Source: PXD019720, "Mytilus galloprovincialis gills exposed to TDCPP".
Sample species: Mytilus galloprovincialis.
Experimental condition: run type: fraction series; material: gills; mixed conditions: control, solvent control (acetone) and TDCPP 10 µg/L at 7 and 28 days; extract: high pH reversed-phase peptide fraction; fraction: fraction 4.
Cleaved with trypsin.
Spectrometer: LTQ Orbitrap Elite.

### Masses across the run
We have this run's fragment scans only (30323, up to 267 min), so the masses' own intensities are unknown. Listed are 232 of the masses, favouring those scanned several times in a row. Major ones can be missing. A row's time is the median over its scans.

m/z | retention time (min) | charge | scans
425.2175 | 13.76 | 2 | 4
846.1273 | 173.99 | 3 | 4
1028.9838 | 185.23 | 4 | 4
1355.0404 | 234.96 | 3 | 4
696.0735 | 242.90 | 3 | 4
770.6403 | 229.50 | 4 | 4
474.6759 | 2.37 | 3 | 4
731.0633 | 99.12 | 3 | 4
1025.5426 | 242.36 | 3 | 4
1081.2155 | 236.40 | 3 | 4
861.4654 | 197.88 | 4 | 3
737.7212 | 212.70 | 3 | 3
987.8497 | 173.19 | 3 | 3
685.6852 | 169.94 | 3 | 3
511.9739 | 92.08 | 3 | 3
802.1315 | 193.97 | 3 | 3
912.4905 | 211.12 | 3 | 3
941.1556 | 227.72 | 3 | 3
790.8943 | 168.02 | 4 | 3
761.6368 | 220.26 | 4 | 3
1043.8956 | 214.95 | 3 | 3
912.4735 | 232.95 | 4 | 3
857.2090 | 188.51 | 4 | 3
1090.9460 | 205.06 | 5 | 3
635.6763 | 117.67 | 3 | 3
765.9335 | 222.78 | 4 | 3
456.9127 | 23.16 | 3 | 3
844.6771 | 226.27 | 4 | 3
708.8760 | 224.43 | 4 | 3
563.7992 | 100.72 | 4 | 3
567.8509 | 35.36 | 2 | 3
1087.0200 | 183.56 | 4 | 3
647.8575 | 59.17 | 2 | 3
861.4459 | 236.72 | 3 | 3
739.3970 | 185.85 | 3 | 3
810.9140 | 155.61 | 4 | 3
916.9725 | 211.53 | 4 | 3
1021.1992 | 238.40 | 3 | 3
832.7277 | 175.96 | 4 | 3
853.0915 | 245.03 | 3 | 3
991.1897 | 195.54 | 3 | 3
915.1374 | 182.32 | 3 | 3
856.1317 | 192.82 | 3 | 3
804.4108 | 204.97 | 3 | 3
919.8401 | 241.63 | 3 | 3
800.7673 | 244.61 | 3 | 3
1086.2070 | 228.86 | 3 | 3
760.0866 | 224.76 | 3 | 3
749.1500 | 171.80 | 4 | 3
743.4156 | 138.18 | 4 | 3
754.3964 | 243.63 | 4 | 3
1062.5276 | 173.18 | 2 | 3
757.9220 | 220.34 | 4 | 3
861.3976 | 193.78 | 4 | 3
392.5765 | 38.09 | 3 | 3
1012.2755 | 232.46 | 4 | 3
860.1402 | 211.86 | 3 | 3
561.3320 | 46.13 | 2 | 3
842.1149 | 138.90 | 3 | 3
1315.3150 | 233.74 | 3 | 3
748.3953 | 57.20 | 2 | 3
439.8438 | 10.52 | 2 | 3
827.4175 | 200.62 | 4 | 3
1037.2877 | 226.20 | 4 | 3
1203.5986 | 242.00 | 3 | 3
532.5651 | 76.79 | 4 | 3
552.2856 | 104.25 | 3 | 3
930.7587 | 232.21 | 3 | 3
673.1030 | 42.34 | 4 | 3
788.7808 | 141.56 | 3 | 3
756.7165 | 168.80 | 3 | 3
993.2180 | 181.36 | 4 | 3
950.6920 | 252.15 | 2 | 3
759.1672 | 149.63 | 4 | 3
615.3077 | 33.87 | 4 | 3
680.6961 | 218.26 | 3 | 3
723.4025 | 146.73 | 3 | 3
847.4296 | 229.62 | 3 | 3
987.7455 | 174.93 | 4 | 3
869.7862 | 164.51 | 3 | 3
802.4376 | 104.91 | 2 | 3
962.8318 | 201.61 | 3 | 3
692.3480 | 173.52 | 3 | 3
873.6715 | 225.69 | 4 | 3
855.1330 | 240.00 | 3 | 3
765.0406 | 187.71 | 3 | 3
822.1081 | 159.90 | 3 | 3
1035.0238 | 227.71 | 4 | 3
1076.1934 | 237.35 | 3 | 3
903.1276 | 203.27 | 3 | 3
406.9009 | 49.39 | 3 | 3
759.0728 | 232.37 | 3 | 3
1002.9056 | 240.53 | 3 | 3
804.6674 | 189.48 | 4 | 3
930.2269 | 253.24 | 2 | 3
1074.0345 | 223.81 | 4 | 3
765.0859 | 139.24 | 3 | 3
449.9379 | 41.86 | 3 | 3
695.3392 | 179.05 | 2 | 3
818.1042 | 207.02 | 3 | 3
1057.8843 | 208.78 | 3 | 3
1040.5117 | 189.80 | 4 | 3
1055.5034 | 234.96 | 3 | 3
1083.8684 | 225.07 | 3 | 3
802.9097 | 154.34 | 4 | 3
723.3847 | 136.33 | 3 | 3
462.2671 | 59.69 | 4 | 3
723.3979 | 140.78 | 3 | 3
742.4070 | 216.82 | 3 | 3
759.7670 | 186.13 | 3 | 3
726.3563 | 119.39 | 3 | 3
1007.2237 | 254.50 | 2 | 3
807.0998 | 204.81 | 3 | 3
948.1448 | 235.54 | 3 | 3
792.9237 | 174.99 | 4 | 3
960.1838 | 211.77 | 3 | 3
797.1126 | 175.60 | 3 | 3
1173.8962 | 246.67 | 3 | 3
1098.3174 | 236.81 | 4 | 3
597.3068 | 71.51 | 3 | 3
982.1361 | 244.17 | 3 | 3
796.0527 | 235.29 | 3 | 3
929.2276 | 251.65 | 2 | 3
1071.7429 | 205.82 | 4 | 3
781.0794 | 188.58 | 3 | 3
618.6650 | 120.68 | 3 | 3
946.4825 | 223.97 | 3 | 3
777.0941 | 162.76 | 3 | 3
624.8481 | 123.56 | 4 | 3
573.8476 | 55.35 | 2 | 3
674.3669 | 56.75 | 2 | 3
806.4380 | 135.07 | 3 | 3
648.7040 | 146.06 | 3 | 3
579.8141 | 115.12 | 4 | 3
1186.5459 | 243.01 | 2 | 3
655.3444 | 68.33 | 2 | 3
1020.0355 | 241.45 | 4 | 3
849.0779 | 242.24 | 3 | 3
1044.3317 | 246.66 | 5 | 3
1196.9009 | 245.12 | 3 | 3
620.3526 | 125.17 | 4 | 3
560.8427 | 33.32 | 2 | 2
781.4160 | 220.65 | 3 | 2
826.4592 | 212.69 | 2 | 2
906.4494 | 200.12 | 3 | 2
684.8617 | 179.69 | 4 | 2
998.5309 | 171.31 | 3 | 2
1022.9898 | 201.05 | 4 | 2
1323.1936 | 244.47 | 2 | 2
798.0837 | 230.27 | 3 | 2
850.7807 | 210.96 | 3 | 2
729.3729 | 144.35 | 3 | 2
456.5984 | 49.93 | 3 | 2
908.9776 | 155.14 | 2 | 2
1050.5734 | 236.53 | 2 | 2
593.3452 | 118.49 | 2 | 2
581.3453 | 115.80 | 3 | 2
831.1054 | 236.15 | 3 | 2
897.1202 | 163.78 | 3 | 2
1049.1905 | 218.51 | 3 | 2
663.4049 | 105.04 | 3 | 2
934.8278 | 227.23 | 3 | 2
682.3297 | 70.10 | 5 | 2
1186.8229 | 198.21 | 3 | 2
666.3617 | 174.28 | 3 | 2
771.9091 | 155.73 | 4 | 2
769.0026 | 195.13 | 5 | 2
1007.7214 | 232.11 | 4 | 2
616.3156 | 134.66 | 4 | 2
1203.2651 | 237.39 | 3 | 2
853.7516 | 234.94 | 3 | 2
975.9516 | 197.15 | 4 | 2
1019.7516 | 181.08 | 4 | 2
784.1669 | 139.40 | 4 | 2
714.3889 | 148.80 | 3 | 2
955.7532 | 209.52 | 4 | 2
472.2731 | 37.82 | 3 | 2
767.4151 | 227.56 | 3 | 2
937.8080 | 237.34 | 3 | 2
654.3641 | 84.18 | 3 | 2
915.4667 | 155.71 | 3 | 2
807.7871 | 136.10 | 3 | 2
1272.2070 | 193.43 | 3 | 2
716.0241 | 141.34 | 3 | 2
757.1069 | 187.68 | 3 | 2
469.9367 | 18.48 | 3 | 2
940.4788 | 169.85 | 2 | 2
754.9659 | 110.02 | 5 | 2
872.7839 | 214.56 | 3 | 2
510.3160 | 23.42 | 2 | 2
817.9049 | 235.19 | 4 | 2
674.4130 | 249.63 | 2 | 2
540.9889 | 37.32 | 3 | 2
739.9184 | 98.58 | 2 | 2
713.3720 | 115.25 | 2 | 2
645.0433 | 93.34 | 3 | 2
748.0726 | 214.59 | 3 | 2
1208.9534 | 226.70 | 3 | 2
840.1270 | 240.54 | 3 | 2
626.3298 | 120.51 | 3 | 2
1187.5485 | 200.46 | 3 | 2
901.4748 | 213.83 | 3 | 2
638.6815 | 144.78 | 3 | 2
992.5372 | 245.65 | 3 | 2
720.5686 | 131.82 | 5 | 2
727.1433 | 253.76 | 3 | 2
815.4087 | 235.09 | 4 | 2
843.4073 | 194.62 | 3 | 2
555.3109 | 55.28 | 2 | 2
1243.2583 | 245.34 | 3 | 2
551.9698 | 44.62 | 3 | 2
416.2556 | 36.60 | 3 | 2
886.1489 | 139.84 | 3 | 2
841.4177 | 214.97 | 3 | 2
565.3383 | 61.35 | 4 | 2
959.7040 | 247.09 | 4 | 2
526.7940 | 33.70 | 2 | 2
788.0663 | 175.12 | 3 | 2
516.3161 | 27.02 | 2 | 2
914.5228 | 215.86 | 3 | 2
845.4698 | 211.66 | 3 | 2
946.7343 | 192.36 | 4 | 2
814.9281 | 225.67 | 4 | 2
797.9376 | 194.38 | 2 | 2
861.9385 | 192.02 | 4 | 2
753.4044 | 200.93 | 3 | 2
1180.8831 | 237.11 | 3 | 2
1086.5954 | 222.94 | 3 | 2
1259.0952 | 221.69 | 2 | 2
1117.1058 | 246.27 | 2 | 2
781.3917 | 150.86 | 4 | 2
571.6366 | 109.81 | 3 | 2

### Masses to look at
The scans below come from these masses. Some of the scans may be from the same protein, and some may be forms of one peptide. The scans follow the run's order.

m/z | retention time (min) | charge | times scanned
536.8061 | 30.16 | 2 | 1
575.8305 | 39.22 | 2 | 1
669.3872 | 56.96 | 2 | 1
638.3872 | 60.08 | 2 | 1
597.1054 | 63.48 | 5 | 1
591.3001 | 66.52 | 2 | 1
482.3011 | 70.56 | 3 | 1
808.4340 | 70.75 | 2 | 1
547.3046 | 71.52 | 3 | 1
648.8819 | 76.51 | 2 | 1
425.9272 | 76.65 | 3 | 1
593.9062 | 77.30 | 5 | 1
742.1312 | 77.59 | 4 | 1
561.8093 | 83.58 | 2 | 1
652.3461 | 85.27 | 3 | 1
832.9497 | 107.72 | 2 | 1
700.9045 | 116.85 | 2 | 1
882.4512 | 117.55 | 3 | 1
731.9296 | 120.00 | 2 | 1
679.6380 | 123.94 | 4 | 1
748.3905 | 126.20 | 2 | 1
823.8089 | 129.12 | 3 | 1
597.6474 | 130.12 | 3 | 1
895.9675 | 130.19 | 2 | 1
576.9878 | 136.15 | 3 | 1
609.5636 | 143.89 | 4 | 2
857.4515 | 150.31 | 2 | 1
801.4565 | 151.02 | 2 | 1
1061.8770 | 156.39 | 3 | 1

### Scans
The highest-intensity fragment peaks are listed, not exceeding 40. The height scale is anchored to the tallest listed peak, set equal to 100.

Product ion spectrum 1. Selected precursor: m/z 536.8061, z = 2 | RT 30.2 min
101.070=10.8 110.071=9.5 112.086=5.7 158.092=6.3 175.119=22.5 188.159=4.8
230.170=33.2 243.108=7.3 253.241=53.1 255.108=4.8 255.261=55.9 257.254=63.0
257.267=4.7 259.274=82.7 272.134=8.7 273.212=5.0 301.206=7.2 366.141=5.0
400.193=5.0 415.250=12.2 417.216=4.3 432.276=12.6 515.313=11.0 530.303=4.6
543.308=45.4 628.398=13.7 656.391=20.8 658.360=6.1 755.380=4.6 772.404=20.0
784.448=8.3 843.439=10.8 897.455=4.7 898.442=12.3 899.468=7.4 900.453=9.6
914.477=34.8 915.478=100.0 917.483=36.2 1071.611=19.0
Shortlist:
1. [+229.1629]-ANQLQNR: confident
Protein: Wiskott-Aldrich syndrome protein family member (MGAL_10B027900, A0A8B6DZU2)
Peak labels:
101.070 immonium Q
112.086 immonium R-17
158.092 y1-17
175.119 y1
230.170 tag ion
272.134 y2-17
273.212 a1
301.206 b1
400.193 y3-17
415.250 b2
417.216 y3
515.313 a3
530.303 y4
543.308 b3
628.398 a4
656.391 b4
658.360 y5
755.380 y6-17
772.404 y6
784.448 b5

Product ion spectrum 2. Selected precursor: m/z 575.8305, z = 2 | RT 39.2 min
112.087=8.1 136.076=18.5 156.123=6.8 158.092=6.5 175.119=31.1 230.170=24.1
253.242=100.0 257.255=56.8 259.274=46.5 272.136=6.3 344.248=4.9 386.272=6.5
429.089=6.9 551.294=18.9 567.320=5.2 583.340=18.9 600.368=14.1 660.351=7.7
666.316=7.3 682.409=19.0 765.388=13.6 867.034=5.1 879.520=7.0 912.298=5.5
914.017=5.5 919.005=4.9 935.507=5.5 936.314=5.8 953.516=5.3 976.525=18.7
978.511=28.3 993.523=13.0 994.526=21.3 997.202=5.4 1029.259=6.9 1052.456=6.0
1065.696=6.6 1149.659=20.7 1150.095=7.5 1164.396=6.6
Shortlist:
1. [+229.1629]-RVDVYNR: probable
Protein: Fucolectin tachylectin-4 pentraxin-1 domain-containing protein (MGAL_10B059956, A0A8B6E4M4)
Peak labels:
112.087 immonium R-17
136.076 immonium Y
158.092 y1-17
175.119 y1
230.170 tag ion
272.136 y2-17
386.272 b1
551.294 y4
567.320 precursor-17(2+)
583.340 b3-17
600.368 b3
666.316 y5
682.409 b4-17
765.388 y6

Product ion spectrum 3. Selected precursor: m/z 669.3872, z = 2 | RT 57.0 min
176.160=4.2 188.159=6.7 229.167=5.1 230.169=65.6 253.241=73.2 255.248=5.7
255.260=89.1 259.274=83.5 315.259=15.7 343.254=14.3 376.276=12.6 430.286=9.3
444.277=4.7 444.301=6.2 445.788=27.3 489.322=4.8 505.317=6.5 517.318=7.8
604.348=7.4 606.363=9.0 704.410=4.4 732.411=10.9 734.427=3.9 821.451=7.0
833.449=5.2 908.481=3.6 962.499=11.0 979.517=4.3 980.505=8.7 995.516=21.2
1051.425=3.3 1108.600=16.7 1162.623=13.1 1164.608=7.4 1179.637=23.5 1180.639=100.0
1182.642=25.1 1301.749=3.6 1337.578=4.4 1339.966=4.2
Shortlist:
1. [+229.1629]-LSSSQTEK[+229.1629]: confident
Protein: Propionyl-CoA carboxylase alpha chain, mitochondrial (MGAL_10B025747, A0A8B6EHM7)
Peak labels:
230.169 tag ion
315.259 a1
343.254 b1
376.276 y1
430.286 b2
489.322 a3
505.317 y2
517.318 b3
604.348 b4
606.363 y3
704.410 a5
732.411 b5
734.427 y4
821.451 y5
833.449 b6
908.481 y6
962.499 b7
995.516 y7

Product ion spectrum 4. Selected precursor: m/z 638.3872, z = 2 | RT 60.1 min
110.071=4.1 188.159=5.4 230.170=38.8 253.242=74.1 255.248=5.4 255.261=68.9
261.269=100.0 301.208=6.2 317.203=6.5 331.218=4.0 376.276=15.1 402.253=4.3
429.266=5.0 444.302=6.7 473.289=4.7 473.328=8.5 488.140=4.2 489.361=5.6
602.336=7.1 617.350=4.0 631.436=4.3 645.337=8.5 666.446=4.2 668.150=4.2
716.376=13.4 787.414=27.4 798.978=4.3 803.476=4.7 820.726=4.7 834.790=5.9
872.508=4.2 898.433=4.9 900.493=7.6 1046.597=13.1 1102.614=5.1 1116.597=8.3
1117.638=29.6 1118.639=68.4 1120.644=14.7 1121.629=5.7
Shortlist:
1. [+229.1629]-AQSEAAIK[+229.1629]: probable
Protein: Uncharacterized protein (MGAL_10B025108, A0A8B6H8G2)
Peak labels:
230.170 tag ion
301.208 b1
376.276 y1
429.266 b2
489.361 y2
617.350 a4
631.436 y4
645.337 b4
716.376 b5
787.414 b6
872.508 a7
900.493 b7

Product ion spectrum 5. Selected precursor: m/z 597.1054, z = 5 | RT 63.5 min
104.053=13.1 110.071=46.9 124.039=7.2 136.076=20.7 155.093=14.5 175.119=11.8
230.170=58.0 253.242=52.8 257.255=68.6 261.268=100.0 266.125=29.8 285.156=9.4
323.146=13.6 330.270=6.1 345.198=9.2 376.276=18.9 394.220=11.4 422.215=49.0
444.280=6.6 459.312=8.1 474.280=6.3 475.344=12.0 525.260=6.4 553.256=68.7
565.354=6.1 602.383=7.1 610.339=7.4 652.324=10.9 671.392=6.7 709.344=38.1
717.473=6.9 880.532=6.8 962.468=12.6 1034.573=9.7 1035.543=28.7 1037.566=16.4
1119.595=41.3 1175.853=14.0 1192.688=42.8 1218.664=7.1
Shortlist:
1. HQGVMVGM[+15.9949]GQK[+229.1629]DSYVGDEAQSK[+229.1629]R: probable
Protein: Actin (MGAL_10B092169A, A0A8B6GYR0)
Peak labels:
104.053 immonium M
110.071 immonium H
136.076 immonium Y
175.119 y1
230.170 tag ion
266.125 b2
285.156 int QGV
323.146 b3
394.220 a4
422.215 b4
474.280 y6(2+)
525.260 a5
553.256 b5
602.383 y3-17
652.324 b6
709.344 b7
1119.595 y8
1218.664 y9

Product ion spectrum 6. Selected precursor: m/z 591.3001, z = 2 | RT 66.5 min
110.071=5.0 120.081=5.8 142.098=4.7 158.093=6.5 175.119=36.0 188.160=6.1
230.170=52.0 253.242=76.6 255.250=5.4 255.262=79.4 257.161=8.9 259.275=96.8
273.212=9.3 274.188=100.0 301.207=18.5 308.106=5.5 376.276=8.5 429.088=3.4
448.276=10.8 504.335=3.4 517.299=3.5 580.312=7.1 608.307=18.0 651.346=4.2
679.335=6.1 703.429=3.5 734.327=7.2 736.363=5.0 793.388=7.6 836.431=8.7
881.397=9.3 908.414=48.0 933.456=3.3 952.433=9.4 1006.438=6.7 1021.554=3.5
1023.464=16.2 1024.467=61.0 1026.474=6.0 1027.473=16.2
Shortlist:
1. [+229.1629]-AFC[+57.0215]AGGDVR: confident
Protein: 3-hydroxyisobutyryl-CoA hydrolase, mitochondrial (MGAL_10B003007, A0A8B6DLS0)
Peak labels:
120.081 immonium F
158.093 y1-17
175.119 y1
230.170 tag ion
257.161 y2-17
273.212 a1
274.188 y2
301.207 b1
448.276 b2
580.312 a3
608.307 b3
734.327 y7
736.363 b5
793.388 b6
881.397 y8
908.414 b7

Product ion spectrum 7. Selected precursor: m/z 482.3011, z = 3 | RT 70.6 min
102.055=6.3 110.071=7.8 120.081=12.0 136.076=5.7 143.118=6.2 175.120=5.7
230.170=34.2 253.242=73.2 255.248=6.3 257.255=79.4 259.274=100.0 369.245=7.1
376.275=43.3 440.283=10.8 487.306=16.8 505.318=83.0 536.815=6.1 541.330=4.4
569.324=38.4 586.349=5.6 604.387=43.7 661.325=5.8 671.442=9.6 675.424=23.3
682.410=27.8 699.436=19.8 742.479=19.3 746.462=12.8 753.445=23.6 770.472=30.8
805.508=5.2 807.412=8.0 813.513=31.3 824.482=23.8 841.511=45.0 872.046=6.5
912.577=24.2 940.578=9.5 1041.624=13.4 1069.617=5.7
Shortlist:
1. [+229.1629]-RAELAAVEK[+229.1629]: confident
Protein: Dynein axonemal heavy chain 7 (MGAL_10B016039, A0A8B6FCI2)
Peak labels:
102.055 immonium E
230.170 tag ion
376.275 y1
440.283 b2-17
487.306 y2-18
505.318 y2
569.324 b3-17
586.349 b3
604.387 y3
671.442 a4
675.424 y4
682.410 b4-17
699.436 b4
742.479 a5
746.462 y5
753.445 b5-17
770.472 b5
813.513 a6
824.482 b6-17
841.511 b6
912.577 a7
940.578 b7
1041.624 a8
1069.617 b8

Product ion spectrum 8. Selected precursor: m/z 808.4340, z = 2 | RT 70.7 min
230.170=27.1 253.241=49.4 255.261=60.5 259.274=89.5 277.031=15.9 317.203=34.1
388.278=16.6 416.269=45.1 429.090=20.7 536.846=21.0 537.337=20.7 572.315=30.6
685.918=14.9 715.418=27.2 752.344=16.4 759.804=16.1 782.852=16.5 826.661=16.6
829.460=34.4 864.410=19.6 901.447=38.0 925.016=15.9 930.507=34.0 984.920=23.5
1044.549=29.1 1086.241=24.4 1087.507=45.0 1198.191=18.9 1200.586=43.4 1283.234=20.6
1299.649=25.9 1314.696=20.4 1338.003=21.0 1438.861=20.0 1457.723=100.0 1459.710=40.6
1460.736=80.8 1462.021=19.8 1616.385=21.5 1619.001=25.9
Shortlist:
1. [+229.1629]-SVIADNTNPSAAAR: confident
Protein: Bifunctional polynucleotide phosphatase/kinase (MGAL_10B068040, A0A8B6GZQ1)
Peak labels:
230.170 tag ion
317.203 b1
388.278 a2
416.269 b2
572.315 y6
715.418 b5
829.460 b6
901.447 y9
930.507 b7
1044.549 b8
1087.507 y11
1200.586 y12

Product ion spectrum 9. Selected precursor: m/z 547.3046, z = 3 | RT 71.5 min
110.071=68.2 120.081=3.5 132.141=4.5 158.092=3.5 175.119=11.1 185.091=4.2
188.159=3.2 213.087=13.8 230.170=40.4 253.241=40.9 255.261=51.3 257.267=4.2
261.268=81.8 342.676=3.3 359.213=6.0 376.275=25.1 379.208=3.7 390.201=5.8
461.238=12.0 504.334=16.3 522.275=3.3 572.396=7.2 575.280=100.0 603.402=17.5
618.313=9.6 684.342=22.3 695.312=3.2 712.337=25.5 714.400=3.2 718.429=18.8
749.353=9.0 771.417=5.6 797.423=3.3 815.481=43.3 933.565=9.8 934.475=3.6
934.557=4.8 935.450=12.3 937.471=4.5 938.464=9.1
Shortlist:
1. [+229.1629]-C[+57.0215]ANHLPDVQK[+229.1629]: confident
Protein: Drebrin-like protein (MGAL_10B017490, A0A8B6H197)
Peak labels:
110.071 immonium H
185.091 int PD-28
213.087 int PD
230.170 tag ion
376.275 y1
390.201 b1
461.238 b2
504.334 y2
575.280 b3
603.402 y3
684.342 a4
695.312 b4-17
712.337 b4
718.429 y4
815.481 y5

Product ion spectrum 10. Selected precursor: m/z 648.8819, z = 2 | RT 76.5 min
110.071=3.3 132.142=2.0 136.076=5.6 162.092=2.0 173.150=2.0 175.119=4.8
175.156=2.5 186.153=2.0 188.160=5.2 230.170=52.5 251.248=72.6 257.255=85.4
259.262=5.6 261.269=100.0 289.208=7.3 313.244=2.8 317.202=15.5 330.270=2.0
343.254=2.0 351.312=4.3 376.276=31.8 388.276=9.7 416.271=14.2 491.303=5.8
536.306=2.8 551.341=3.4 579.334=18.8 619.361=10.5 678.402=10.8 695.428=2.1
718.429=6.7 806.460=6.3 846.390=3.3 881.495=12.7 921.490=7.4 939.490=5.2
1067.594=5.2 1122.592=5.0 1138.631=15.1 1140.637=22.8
Shortlist:
1. [+229.1629]-SVYVQDK[+229.1629]: confident
Protein: Dynein axonemal heavy chain 7 (MGAL_10B016039, A0A8B6FCI2)
Peak labels:
136.076 immonium Y
230.170 tag ion
289.208 a1
317.202 b1
376.276 y1
388.276 a2
416.271 b2
491.303 y2
551.341 a3
579.334 b3
619.361 y3
678.402 b4
718.429 y4
806.460 b5
881.495 y5
921.490 b6

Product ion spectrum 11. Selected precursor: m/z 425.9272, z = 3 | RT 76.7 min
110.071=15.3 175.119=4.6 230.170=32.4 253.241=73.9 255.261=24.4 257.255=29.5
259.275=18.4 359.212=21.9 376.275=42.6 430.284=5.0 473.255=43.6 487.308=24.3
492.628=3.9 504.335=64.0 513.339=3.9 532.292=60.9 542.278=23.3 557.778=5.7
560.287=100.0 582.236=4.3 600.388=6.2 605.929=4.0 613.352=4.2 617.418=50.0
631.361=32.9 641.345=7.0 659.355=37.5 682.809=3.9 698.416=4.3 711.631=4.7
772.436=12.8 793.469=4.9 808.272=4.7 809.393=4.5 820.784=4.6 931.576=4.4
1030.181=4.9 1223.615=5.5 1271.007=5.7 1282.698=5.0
Shortlist:
1. [+229.1629]-ENSVLQK[+229.1629]: confident
Protein: Fucolectin tachylectin-4 pentraxin-1 domain-containing protein (MGAL_10B059956, A0A8B6E4M4)
Peak labels:
230.170 tag ion
359.212 b1
376.275 y1
473.255 b2
487.308 y2-17
504.335 y2
532.292 a3
542.278 b3-18
560.287 b3
600.388 y3-17
617.418 y3
631.361 a4
641.345 b4-18
659.355 b4
772.436 b5

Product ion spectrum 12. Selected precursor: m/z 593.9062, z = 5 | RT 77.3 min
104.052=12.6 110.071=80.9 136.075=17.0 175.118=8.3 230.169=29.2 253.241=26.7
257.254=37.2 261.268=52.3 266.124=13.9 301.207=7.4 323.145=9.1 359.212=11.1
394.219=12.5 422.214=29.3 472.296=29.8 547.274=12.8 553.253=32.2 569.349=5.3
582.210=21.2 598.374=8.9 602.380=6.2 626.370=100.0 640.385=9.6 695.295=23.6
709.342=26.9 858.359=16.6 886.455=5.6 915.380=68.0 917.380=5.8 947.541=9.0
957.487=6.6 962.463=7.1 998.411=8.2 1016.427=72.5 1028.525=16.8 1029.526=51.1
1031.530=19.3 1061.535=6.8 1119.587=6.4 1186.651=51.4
Compared with scan 5, the neutral mass is about 16.00 Da lighter. Recurring here: scan 5's b2, b3, b4, b5, b7, y1 and y8.
Shortlist:
1. HQGVMVGMGQK[+229.1629]DSYVGDEAQSK[+229.1629]R: probable
Protein: Actin (MGAL_10B092169A, A0A8B6GYR0)
Peak labels:
104.052 immonium M
110.071 immonium H
136.075 immonium Y
175.118 y1
230.169 tag ion
266.124 b2
323.145 b3
394.219 a4
422.214 b4
553.253 b5
602.380 y3-17
709.342 b7
947.541 y6
1119.587 y8

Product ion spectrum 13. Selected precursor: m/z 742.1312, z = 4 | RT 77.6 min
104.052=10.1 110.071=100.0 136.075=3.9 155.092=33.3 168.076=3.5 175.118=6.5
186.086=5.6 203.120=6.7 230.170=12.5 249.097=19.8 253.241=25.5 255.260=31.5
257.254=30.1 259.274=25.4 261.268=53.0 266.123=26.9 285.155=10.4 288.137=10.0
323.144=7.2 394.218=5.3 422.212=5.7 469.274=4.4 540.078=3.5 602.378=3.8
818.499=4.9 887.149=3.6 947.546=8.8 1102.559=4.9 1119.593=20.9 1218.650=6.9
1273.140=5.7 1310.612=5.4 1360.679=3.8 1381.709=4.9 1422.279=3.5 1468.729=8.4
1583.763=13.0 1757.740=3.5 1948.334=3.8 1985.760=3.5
The same neutral mass as scan 12, in a different charge state and at about the same time. Recurring here: that scan's b2, b3, b4, y1, y6 and y8.
Shortlist:
1. HQGVMVGMGQK[+229.1629]DSYVGDEAQSK[+229.1629]R: probable
Protein: Actin (MGAL_10B092169A, A0A8B6GYR0)
Peak labels:
104.052 immonium M
110.071 immonium H
136.075 immonium Y
175.118 y1
186.086 int QG
230.170 tag ion
249.097 b2-17
266.123 b2
285.155 int QGV
288.137 int GVM
323.144 b3
394.218 a4
422.212 b4
602.378 y3-17
818.499 y5
947.546 y6
1102.559 y8-17
1119.593 y8
1218.650 y9
1381.709 y10
1468.729 y11
1583.763 y12

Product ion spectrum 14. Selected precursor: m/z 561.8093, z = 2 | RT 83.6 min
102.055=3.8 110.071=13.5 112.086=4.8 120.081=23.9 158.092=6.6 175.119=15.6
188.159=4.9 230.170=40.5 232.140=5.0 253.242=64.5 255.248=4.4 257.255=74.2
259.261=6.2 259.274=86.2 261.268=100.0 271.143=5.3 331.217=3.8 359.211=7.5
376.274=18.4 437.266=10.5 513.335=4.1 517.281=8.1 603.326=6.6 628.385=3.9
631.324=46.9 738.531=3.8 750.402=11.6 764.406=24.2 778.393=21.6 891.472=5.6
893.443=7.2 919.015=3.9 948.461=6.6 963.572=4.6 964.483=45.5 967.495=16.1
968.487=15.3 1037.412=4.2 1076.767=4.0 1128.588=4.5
Shortlist:
1. [+229.1629]-EASNFLGR: probable
Protein: Wiskott-Aldrich syndrome protein family member (MGAL_10B027900, A0A8B6DZU2)
Peak labels:
102.055 immonium E
112.086 immonium R-17
120.081 immonium F
158.092 y1-17
175.119 y1
230.170 tag ion
232.140 y2
331.217 a1
359.211 b1
517.281 b3
603.326 a4
631.324 b4
750.402 a5
764.406 y7
778.393 b5
891.472 b6

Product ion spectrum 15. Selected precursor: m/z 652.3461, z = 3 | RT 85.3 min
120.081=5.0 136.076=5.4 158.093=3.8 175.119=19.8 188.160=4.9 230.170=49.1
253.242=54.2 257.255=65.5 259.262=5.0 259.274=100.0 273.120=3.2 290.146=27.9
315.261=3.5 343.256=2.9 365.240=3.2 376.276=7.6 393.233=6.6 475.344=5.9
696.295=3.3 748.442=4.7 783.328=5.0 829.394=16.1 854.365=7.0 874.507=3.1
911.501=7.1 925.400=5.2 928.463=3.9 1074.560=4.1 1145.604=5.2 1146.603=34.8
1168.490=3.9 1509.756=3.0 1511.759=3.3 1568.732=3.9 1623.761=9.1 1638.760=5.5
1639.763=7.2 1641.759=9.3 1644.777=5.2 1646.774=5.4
Shortlist:
1. [+229.1629]-LSK[+229.1629]NEAASSFGDDR: confident
Protein: Propionyl-CoA carboxylase alpha chain, mitochondrial (MGAL_10B025747, A0A8B6EHM7)
Peak labels:
120.081 immonium F
158.093 y1-17
175.119 y1
230.170 tag ion
273.120 y2-17
290.146 y2
315.261 a1
343.256 b1
696.295 y6
783.328 y7
854.365 y8
925.400 y9
1168.490 y11

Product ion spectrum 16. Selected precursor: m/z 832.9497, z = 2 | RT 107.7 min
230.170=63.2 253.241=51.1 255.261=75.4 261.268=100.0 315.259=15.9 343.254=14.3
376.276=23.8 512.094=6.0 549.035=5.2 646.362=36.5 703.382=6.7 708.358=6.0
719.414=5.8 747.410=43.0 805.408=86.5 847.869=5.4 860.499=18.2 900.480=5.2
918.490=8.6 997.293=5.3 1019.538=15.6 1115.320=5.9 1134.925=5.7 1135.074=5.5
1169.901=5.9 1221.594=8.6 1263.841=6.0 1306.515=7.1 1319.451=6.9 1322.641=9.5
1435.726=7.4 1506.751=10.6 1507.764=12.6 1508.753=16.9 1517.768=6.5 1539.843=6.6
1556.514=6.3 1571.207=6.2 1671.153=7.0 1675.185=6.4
Shortlist:
1. [+229.1629]-LTSDTLPGC[+57.0215]DK[+229.1629]: confident
Protein: Bifunctional polynucleotide phosphatase/kinase (MGAL_10B068040, A0A8B6GZQ1)
Peak labels:
230.170 tag ion
315.259 a1
343.254 b1
376.276 y1
646.362 b4
708.358 y4
719.414 a5
747.410 b5
805.408 y5
860.499 b6
900.480 y6-18
918.490 y6
1019.538 y7
1221.594 y9
1322.641 y10

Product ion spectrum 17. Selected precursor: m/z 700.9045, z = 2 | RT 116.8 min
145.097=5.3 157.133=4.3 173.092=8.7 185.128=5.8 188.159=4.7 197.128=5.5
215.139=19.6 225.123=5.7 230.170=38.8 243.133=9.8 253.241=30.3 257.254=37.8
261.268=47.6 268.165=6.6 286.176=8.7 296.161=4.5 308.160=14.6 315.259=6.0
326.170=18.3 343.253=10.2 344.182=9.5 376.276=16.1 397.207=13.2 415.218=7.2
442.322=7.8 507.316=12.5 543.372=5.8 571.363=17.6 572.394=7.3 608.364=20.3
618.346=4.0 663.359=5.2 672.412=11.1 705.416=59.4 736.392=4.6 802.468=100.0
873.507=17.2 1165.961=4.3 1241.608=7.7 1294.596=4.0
Shortlist:
1. EITALAPPTMK[+229.1629]: confident
Protein: Actin (MGAL_10B092169A, A0A8B6GYR0)
Peak labels:
145.097 int TA-28
157.133 int AL-28
173.092 int TA
185.128 int AL
215.139 a2
225.123 b2-18
230.170 tag ion
243.133 b2
268.165 int ITA-18
286.176 int ITA
296.161 int PPT
326.170 b3-18
344.182 b3
376.276 y1
397.207 b4-18
415.218 b4
507.316 y2
608.364 y3
705.416 y4
802.468 y5
873.507 y6

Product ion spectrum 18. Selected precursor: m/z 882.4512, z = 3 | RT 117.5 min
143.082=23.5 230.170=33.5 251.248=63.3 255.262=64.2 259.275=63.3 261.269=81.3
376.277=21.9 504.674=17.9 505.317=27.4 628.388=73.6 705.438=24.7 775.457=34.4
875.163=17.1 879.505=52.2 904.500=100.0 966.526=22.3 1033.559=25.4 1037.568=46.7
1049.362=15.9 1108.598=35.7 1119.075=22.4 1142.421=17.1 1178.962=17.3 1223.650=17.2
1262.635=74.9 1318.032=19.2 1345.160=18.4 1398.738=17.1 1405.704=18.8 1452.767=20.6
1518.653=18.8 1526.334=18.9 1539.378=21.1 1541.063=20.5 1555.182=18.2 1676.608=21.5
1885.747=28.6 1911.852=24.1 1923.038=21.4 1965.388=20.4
Shortlist:
1. [+229.1629]-VALDFEQEM[+15.9949]QTAASSSSLEK[+229.1629]: confident
Protein: Actin (MGAL_10B092169A, A0A8B6GYR0)
Peak labels:
230.170 tag ion
376.277 y1
505.317 y2
628.388 b4
705.438 y4
775.457 b5
879.505 y6
904.500 b6
966.526 y7
1037.568 y8
1108.598 y9

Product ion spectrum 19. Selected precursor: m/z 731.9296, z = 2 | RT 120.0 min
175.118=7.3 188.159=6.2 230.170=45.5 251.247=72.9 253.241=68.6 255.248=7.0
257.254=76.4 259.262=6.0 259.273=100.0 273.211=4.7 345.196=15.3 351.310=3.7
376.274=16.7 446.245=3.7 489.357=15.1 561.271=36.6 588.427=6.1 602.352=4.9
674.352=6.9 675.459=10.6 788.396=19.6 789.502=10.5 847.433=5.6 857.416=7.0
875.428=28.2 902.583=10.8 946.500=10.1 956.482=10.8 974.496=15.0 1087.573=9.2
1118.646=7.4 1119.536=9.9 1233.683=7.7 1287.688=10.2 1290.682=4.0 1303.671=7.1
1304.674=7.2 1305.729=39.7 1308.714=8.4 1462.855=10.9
Shortlist:
1. [+229.1629]-DTDLNSVLK[+229.1629]: confident
Protein: Leucine zipper transcription factor-like protein 1 (MGAL_10B078269, A0A8B6EUH6)
Peak labels:
230.170 tag ion
345.196 b1
376.274 y1
446.245 b2
489.357 y2
561.271 b3
588.427 y3
674.352 b4
675.459 y4
788.396 b5
789.502 y5
847.433 a6
857.416 b6-18
875.428 b6
902.583 y6
946.500 a7
956.482 b7-18
974.496 b7
1087.573 b8
1118.646 y8
1462.855 precursor

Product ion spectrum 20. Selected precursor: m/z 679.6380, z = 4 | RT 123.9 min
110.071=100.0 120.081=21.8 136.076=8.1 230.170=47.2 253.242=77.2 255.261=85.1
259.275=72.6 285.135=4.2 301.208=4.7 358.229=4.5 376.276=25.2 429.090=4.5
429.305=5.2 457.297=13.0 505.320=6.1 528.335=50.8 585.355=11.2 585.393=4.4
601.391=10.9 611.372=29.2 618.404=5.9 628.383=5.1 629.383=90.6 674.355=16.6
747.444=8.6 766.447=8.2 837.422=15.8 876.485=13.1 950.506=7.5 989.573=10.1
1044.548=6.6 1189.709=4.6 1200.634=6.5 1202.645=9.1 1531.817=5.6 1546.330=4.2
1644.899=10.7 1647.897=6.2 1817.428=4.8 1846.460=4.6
Shortlist:
1. [+229.1629]-AGVATHFVQDNK[+229.1629]IEELEK[+229.1629]: confident
Protein: 3-hydroxyisobutyryl-CoA hydrolase, mitochondrial (MGAL_10B003007, A0A8B6DLS0)
Peak labels:
110.071 immonium H
120.081 immonium F
230.170 tag ion
285.135 int HF
301.208 b1
358.229 b2
376.276 y1
429.305 a3
457.297 b3
505.320 y2
528.335 b4
585.393 int NK[+229.1629]I
601.391 a5
611.372 b5-18
618.404 y3
629.383 b5
747.444 y4
766.447 b6
876.485 y5
989.573 y6

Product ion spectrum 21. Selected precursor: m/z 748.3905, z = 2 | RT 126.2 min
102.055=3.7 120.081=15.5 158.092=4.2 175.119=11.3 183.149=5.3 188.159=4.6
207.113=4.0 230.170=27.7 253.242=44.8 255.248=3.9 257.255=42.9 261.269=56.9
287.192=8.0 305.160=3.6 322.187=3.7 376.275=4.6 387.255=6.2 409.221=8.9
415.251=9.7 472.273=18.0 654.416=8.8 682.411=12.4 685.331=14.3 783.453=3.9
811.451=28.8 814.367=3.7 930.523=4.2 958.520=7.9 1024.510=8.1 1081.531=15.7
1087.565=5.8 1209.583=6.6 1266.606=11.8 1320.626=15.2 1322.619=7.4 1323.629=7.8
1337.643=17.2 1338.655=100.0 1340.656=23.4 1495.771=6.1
Shortlist:
1. [+229.1629]-GQGPIEFESFR: confident
Protein: Dynein axonemal heavy chain 7 (MGAL_10B016039, A0A8B6FCI2)
Peak labels:
102.055 immonium E
120.081 immonium F
158.092 y1-17
175.119 y1
230.170 tag ion
287.192 b1
305.160 y2-17
322.187 y2
387.255 a2
409.221 y3
415.251 b2
472.273 b3
654.416 a5
682.411 b5
685.331 y5
783.453 a6
811.451 b6
814.367 y6
930.523 a7
958.520 b7
1024.510 y8
1081.531 y9
1087.565 b8
1209.583 y10
1495.771 precursor

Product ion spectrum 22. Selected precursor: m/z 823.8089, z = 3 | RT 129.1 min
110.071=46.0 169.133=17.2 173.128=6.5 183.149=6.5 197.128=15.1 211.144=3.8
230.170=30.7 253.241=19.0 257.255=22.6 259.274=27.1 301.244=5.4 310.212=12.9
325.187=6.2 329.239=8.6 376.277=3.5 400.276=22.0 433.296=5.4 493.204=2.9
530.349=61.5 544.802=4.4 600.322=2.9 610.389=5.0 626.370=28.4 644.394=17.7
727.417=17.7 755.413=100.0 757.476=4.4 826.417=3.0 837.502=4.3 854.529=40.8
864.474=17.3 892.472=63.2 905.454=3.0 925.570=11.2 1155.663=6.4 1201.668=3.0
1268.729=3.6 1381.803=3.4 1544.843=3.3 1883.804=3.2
Shortlist: not identified

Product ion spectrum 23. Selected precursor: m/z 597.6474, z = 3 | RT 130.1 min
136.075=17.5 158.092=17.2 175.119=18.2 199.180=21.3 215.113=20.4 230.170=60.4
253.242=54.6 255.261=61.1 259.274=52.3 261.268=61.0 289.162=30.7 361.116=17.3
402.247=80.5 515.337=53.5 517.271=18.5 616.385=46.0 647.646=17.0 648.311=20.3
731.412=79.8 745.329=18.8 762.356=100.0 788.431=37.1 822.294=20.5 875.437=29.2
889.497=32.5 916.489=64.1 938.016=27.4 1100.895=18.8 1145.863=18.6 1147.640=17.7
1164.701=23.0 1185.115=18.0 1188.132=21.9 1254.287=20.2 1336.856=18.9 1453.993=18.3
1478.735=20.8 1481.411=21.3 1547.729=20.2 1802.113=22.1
Shortlist:
1. [+229.1629]-ATLTDGQINMDIGGR: confident
Protein: Propionyl-CoA carboxylase alpha chain, mitochondrial (MGAL_10B025747, A0A8B6EHM7)
Peak labels:
158.092 y1-17
175.119 y1
215.113 y2-17
230.170 tag ion
289.162 y3
361.116 int NMD
402.247 y4
515.337 b3
517.271 y5
616.385 b4
648.311 y6
731.412 b5
745.329 y7-17
762.356 y7
788.431 b6
875.437 y8
916.489 b7

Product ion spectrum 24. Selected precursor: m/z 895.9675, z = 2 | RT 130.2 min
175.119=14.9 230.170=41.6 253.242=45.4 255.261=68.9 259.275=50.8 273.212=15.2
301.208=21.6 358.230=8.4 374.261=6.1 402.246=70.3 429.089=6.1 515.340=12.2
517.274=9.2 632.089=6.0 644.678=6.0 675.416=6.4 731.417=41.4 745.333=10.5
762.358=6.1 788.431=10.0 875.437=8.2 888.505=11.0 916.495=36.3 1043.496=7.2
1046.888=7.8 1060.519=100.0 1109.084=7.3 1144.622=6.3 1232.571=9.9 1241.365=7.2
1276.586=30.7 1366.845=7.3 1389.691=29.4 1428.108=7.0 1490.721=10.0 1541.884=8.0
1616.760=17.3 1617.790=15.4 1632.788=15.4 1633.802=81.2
Same neutral mass as scan 23, at another charge and at about the same time. Shared peaks include scan 23's b5, b6, b7, y1, y4, y5, y7 and y8.
Shortlist:
1. [+229.1629]-ATLTDGQINMDIGGR: confident
Protein: Propionyl-CoA carboxylase alpha chain, mitochondrial (MGAL_10B025747, A0A8B6EHM7)
Peak labels:
175.119 y1
230.170 tag ion
273.212 a1
301.208 b1
374.261 a2
402.246 y4
515.340 b3
517.274 y5
731.417 b5
745.333 y7-17
762.358 y7
788.431 b6
875.437 y8
888.505 a7
916.495 b7
1043.496 y10-17
1060.519 y10
1276.586 y12
1389.691 b11
1490.721 y14

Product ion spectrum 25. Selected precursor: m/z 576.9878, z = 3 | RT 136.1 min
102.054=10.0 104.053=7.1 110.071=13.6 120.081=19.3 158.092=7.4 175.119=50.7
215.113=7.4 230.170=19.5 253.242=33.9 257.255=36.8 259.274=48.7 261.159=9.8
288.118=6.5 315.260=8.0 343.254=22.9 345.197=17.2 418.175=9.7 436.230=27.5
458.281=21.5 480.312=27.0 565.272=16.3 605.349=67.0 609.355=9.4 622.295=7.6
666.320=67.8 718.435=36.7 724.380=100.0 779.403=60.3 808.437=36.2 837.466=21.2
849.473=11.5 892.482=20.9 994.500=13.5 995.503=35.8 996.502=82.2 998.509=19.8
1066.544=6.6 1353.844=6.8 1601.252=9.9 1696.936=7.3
Shortlist:
1. [+229.1629]-LHEDILITEGFGR: confident
Protein: Retinol-binding protein 4 (MGAL_10B023796, A0A8B6BQI5)
Peak labels:
102.054 immonium E
110.071 immonium H
120.081 immonium F
158.092 y1-17
175.119 y1
215.113 y2-17
230.170 tag ion
288.118 int TEG
315.260 a1
343.254 b1
436.230 y4
480.312 b2
565.272 y5
609.355 b3
666.320 y6
724.380 b4
779.403 y7
837.466 b5
892.482 y8

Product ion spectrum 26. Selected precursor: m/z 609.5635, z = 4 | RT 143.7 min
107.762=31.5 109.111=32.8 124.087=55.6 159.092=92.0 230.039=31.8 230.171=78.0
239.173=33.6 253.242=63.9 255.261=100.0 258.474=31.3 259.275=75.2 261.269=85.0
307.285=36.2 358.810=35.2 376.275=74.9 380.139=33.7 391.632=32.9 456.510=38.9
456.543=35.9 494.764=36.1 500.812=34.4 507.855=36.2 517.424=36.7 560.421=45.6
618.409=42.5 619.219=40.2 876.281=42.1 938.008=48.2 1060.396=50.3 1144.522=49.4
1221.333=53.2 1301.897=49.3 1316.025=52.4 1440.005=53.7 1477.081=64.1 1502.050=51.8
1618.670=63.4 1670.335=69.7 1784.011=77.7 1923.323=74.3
Shortlist: none found

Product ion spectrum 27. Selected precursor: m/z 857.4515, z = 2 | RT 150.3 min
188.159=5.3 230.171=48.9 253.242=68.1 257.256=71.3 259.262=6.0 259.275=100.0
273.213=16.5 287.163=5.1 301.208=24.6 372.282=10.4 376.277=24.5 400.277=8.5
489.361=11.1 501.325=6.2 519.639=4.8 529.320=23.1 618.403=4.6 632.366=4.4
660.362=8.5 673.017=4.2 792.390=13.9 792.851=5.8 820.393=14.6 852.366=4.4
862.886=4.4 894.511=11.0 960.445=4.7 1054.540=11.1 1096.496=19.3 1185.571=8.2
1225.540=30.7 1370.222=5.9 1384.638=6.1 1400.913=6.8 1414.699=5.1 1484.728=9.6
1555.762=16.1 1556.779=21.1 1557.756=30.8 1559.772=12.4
Shortlist:
1. [+229.1629]-AVEMC[+57.0215]FEELK[+229.1629]: confident
Protein: Leucine zipper transcription factor-like protein 1 (MGAL_10B078269, A0A8B6EUH6)
Peak labels:
230.171 tag ion
273.213 a1
301.208 b1
372.282 a2
376.277 y1
400.277 b2
489.361 y2
501.325 a3
529.320 b3
618.403 y3
632.366 a4
660.362 b4
792.390 a5
820.393 b5
894.511 y5
1054.540 y6
1096.496 b7
1185.571 y7
1225.540 b8

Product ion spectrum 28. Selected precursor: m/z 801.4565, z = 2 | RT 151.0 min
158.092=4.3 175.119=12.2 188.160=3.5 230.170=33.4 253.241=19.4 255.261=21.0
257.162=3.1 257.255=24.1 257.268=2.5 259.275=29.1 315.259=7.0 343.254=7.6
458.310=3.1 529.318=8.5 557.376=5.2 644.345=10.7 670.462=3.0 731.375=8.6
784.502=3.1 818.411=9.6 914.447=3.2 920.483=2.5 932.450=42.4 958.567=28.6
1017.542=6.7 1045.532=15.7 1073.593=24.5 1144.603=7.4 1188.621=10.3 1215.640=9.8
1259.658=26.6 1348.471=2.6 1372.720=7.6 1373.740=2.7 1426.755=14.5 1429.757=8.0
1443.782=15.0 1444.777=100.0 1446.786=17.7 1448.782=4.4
Shortlist:
1. [+229.1629]-LADDSSNIVALVR: confident
Protein: Integrin beta (MGAL_10B081460, A0A8B6DS00)
Peak labels:
158.092 y1-17
175.119 y1
230.170 tag ion
257.162 y2-17
315.259 a1
343.254 b1
458.310 y4
529.318 b3
557.376 y5
644.345 b4
670.462 y6
731.375 b5
784.502 y7
818.411 b6
914.447 b7-18
932.450 b7
958.567 y9
1017.542 a8
1045.532 b8
1073.593 y10
1144.603 b9
1188.621 y11
1215.640 b10
1259.658 y12

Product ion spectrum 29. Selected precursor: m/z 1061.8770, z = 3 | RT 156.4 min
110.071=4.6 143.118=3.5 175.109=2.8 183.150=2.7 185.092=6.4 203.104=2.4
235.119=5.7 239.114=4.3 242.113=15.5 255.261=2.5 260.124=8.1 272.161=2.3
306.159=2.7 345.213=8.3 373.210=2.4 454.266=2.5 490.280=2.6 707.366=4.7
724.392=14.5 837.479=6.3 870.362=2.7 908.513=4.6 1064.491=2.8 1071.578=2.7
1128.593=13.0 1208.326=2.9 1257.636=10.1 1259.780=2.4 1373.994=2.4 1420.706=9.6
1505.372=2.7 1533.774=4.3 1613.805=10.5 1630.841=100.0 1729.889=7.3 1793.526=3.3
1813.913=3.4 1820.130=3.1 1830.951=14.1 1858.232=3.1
Shortlist:
1. TTGIVLDSGDGVTHTVPIYEGYALPHAIMR: confident
Protein: a variant or close relative of Actin (MGAL_10B092169A, A0A8B6GYR0)
Peak labels:
110.071 immonium H
175.109 a2
185.092 b2-18
203.104 b2
235.119 int PH
239.114 int TH
242.113 b3-18
260.124 b3
272.161 int TGI
306.159 y2
345.213 a4
373.210 b4
454.266 b5-18
490.280 y4
707.366 y6-17
724.392 y6
837.479 y7
908.513 y8
1071.578 y9
1128.593 y10
1257.636 y11
1420.706 y12
1533.774 y13
1613.805 y14-17
1630.841 y14
1729.889 y15
1813.913 y16-17
1830.951 y16

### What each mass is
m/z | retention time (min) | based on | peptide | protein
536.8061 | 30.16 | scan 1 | [+229.1629]-ANQLQNR | Wiskott-Aldrich syndrome protein family member (A0A8B6DZU2)
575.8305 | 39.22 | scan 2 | [+229.1629]-RVDVYNR | Fucolectin tachylectin-4 pentraxin-1 domain-containing protein (A0A8B6E4M4)
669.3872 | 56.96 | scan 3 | [+229.1629]-LSSSQTEK[+229.1629] | Propionyl-CoA carboxylase alpha chain, mitochondrial (A0A8B6EHM7)
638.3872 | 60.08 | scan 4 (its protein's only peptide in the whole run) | [+229.1629]-AQSEAAIK[+229.1629] | Uncharacterized protein (A0A8B6H8G2) (rests on one peptide)
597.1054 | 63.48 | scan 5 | HQGVMVGM[+15.9949]GQK[+229.1629]DSYVGDEAQSK[+229.1629]R | Actin (A0A8B6GYR0)
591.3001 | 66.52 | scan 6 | [+229.1629]-AFC[+57.0215]AGGDVR | 3-hydroxyisobutyryl-CoA hydrolase, mitochondrial (A0A8B6DLS0)
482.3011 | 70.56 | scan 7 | [+229.1629]-RAELAAVEK[+229.1629] | Dynein axonemal heavy chain 7 (A0A8B6FCI2)
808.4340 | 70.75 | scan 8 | [+229.1629]-SVIADNTNPSAAAR | Bifunctional polynucleotide phosphatase/kinase (A0A8B6GZQ1)
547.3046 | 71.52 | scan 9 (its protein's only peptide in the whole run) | [+229.1629]-C[+57.0215]ANHLPDVQK[+229.1629] | Drebrin-like protein (A0A8B6H197) (rests on one peptide)
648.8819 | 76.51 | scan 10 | [+229.1629]-SVYVQDK[+229.1629] | Dynein axonemal heavy chain 7 (A0A8B6FCI2)
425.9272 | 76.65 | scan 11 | [+229.1629]-ENSVLQK[+229.1629] | Fucolectin tachylectin-4 pentraxin-1 domain-containing protein (A0A8B6E4M4)
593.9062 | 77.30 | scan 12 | HQGVMVGMGQK[+229.1629]DSYVGDEAQSK[+229.1629]R | Actin (A0A8B6GYR0)
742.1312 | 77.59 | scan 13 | HQGVMVGMGQK[+229.1629]DSYVGDEAQSK[+229.1629]R | Actin (A0A8B6GYR0)
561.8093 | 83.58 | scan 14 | [+229.1629]-EASNFLGR | Wiskott-Aldrich syndrome protein family member (A0A8B6DZU2)
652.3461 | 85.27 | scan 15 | [+229.1629]-LSK[+229.1629]NEAASSFGDDR | Propionyl-CoA carboxylase alpha chain, mitochondrial (A0A8B6EHM7)
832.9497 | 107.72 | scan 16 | [+229.1629]-LTSDTLPGC[+57.0215]DK[+229.1629] | Bifunctional polynucleotide phosphatase/kinase (A0A8B6GZQ1)
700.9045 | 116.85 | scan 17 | EITALAPPTMK[+229.1629] | Actin (A0A8B6GYR0)
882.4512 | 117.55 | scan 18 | [+229.1629]-VALDFEQEM[+15.9949]QTAASSSSLEK[+229.1629] | Actin (A0A8B6GYR0)
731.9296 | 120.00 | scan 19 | [+229.1629]-DTDLNSVLK[+229.1629] | Leucine zipper transcription factor-like protein 1 (A0A8B6EUH6)
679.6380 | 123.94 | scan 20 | [+229.1629]-AGVATHFVQDNK[+229.1629]IEELEK[+229.1629] | 3-hydroxyisobutyryl-CoA hydrolase, mitochondrial (A0A8B6DLS0)
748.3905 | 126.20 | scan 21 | [+229.1629]-GQGPIEFESFR | Dynein axonemal heavy chain 7 (A0A8B6FCI2)
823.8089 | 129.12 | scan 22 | unknown | -
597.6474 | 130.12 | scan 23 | [+229.1629]-ATLTDGQINMDIGGR | Propionyl-CoA carboxylase alpha chain, mitochondrial (A0A8B6EHM7)
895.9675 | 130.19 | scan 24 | [+229.1629]-ATLTDGQINMDIGGR | Propionyl-CoA carboxylase alpha chain, mitochondrial (A0A8B6EHM7)
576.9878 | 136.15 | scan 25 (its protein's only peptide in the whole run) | [+229.1629]-LHEDILITEGFGR | Retinol-binding protein 4 (A0A8B6BQI5) (rests on one peptide)
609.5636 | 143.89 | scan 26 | unknown | -
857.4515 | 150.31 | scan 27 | [+229.1629]-AVEMC[+57.0215]FEELK[+229.1629] | Leucine zipper transcription factor-like protein 1 (A0A8B6EUH6)
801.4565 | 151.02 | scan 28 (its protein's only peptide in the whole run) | [+229.1629]-LADDSSNIVALVR | Integrin beta (A0A8B6DS00) (rests on one peptide)
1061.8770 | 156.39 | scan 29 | TTGIVLDSGDGVTHTVPIYEGYALPHAIMR | a variant or close relative of Actin (A0A8B6GYR0)

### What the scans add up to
- Scans 1 and 14: 2 peptides of Wiskott-Aldrich syndrome protein family member (MGAL_10B027900, A0A8B6DZU2). These scans cover residues 58-72 of its 589 residues.
- Scans 2 and 11: 2 peptides of Fucolectin tachylectin-4 pentraxin-1 domain-containing protein (MGAL_10B059956, A0A8B6E4M4). These scans cover residues 57-63 and 143-149 of its 171 residues.
- Scans 3, 15, 23 and 24: 3 peptides of Propionyl-CoA carboxylase alpha chain, mitochondrial (MGAL_10B025747, A0A8B6EHM7). These scans cover residues 186-193, 455-468 and 754-768 of its 908 residues.
- Scans 5, 12, 13, 17, 18 and 29: 4 peptides of Actin (MGAL_10B092169A, A0A8B6GYR0) or of its close relatives.
- Scans 6 and 20: 2 peptides of 3-hydroxyisobutyryl-CoA hydrolase, mitochondrial (MGAL_10B003007, A0A8B6DLS0). These scans cover residues 96-104 and 213-230 of its 390 residues.
- Scans 7, 10 and 21: 3 peptides of Dynein axonemal heavy chain 7 (MGAL_10B016039, A0A8B6FCI2). These scans cover residues 262-272, 1957-1963 and 2815-2823 of its 4006 residues.
- Scans 8 and 16: 2 peptides of Bifunctional polynucleotide phosphatase/kinase (MGAL_10B068040, A0A8B6GZQ1). These scans cover residues 47-57 and 306-319 of its 412 residues.
- Scans 19 and 27: 2 peptides of Leucine zipper transcription factor-like protein 1 (MGAL_10B078269, A0A8B6EUH6). These scans cover residues 32-41 and 129-137 of its 298 residues.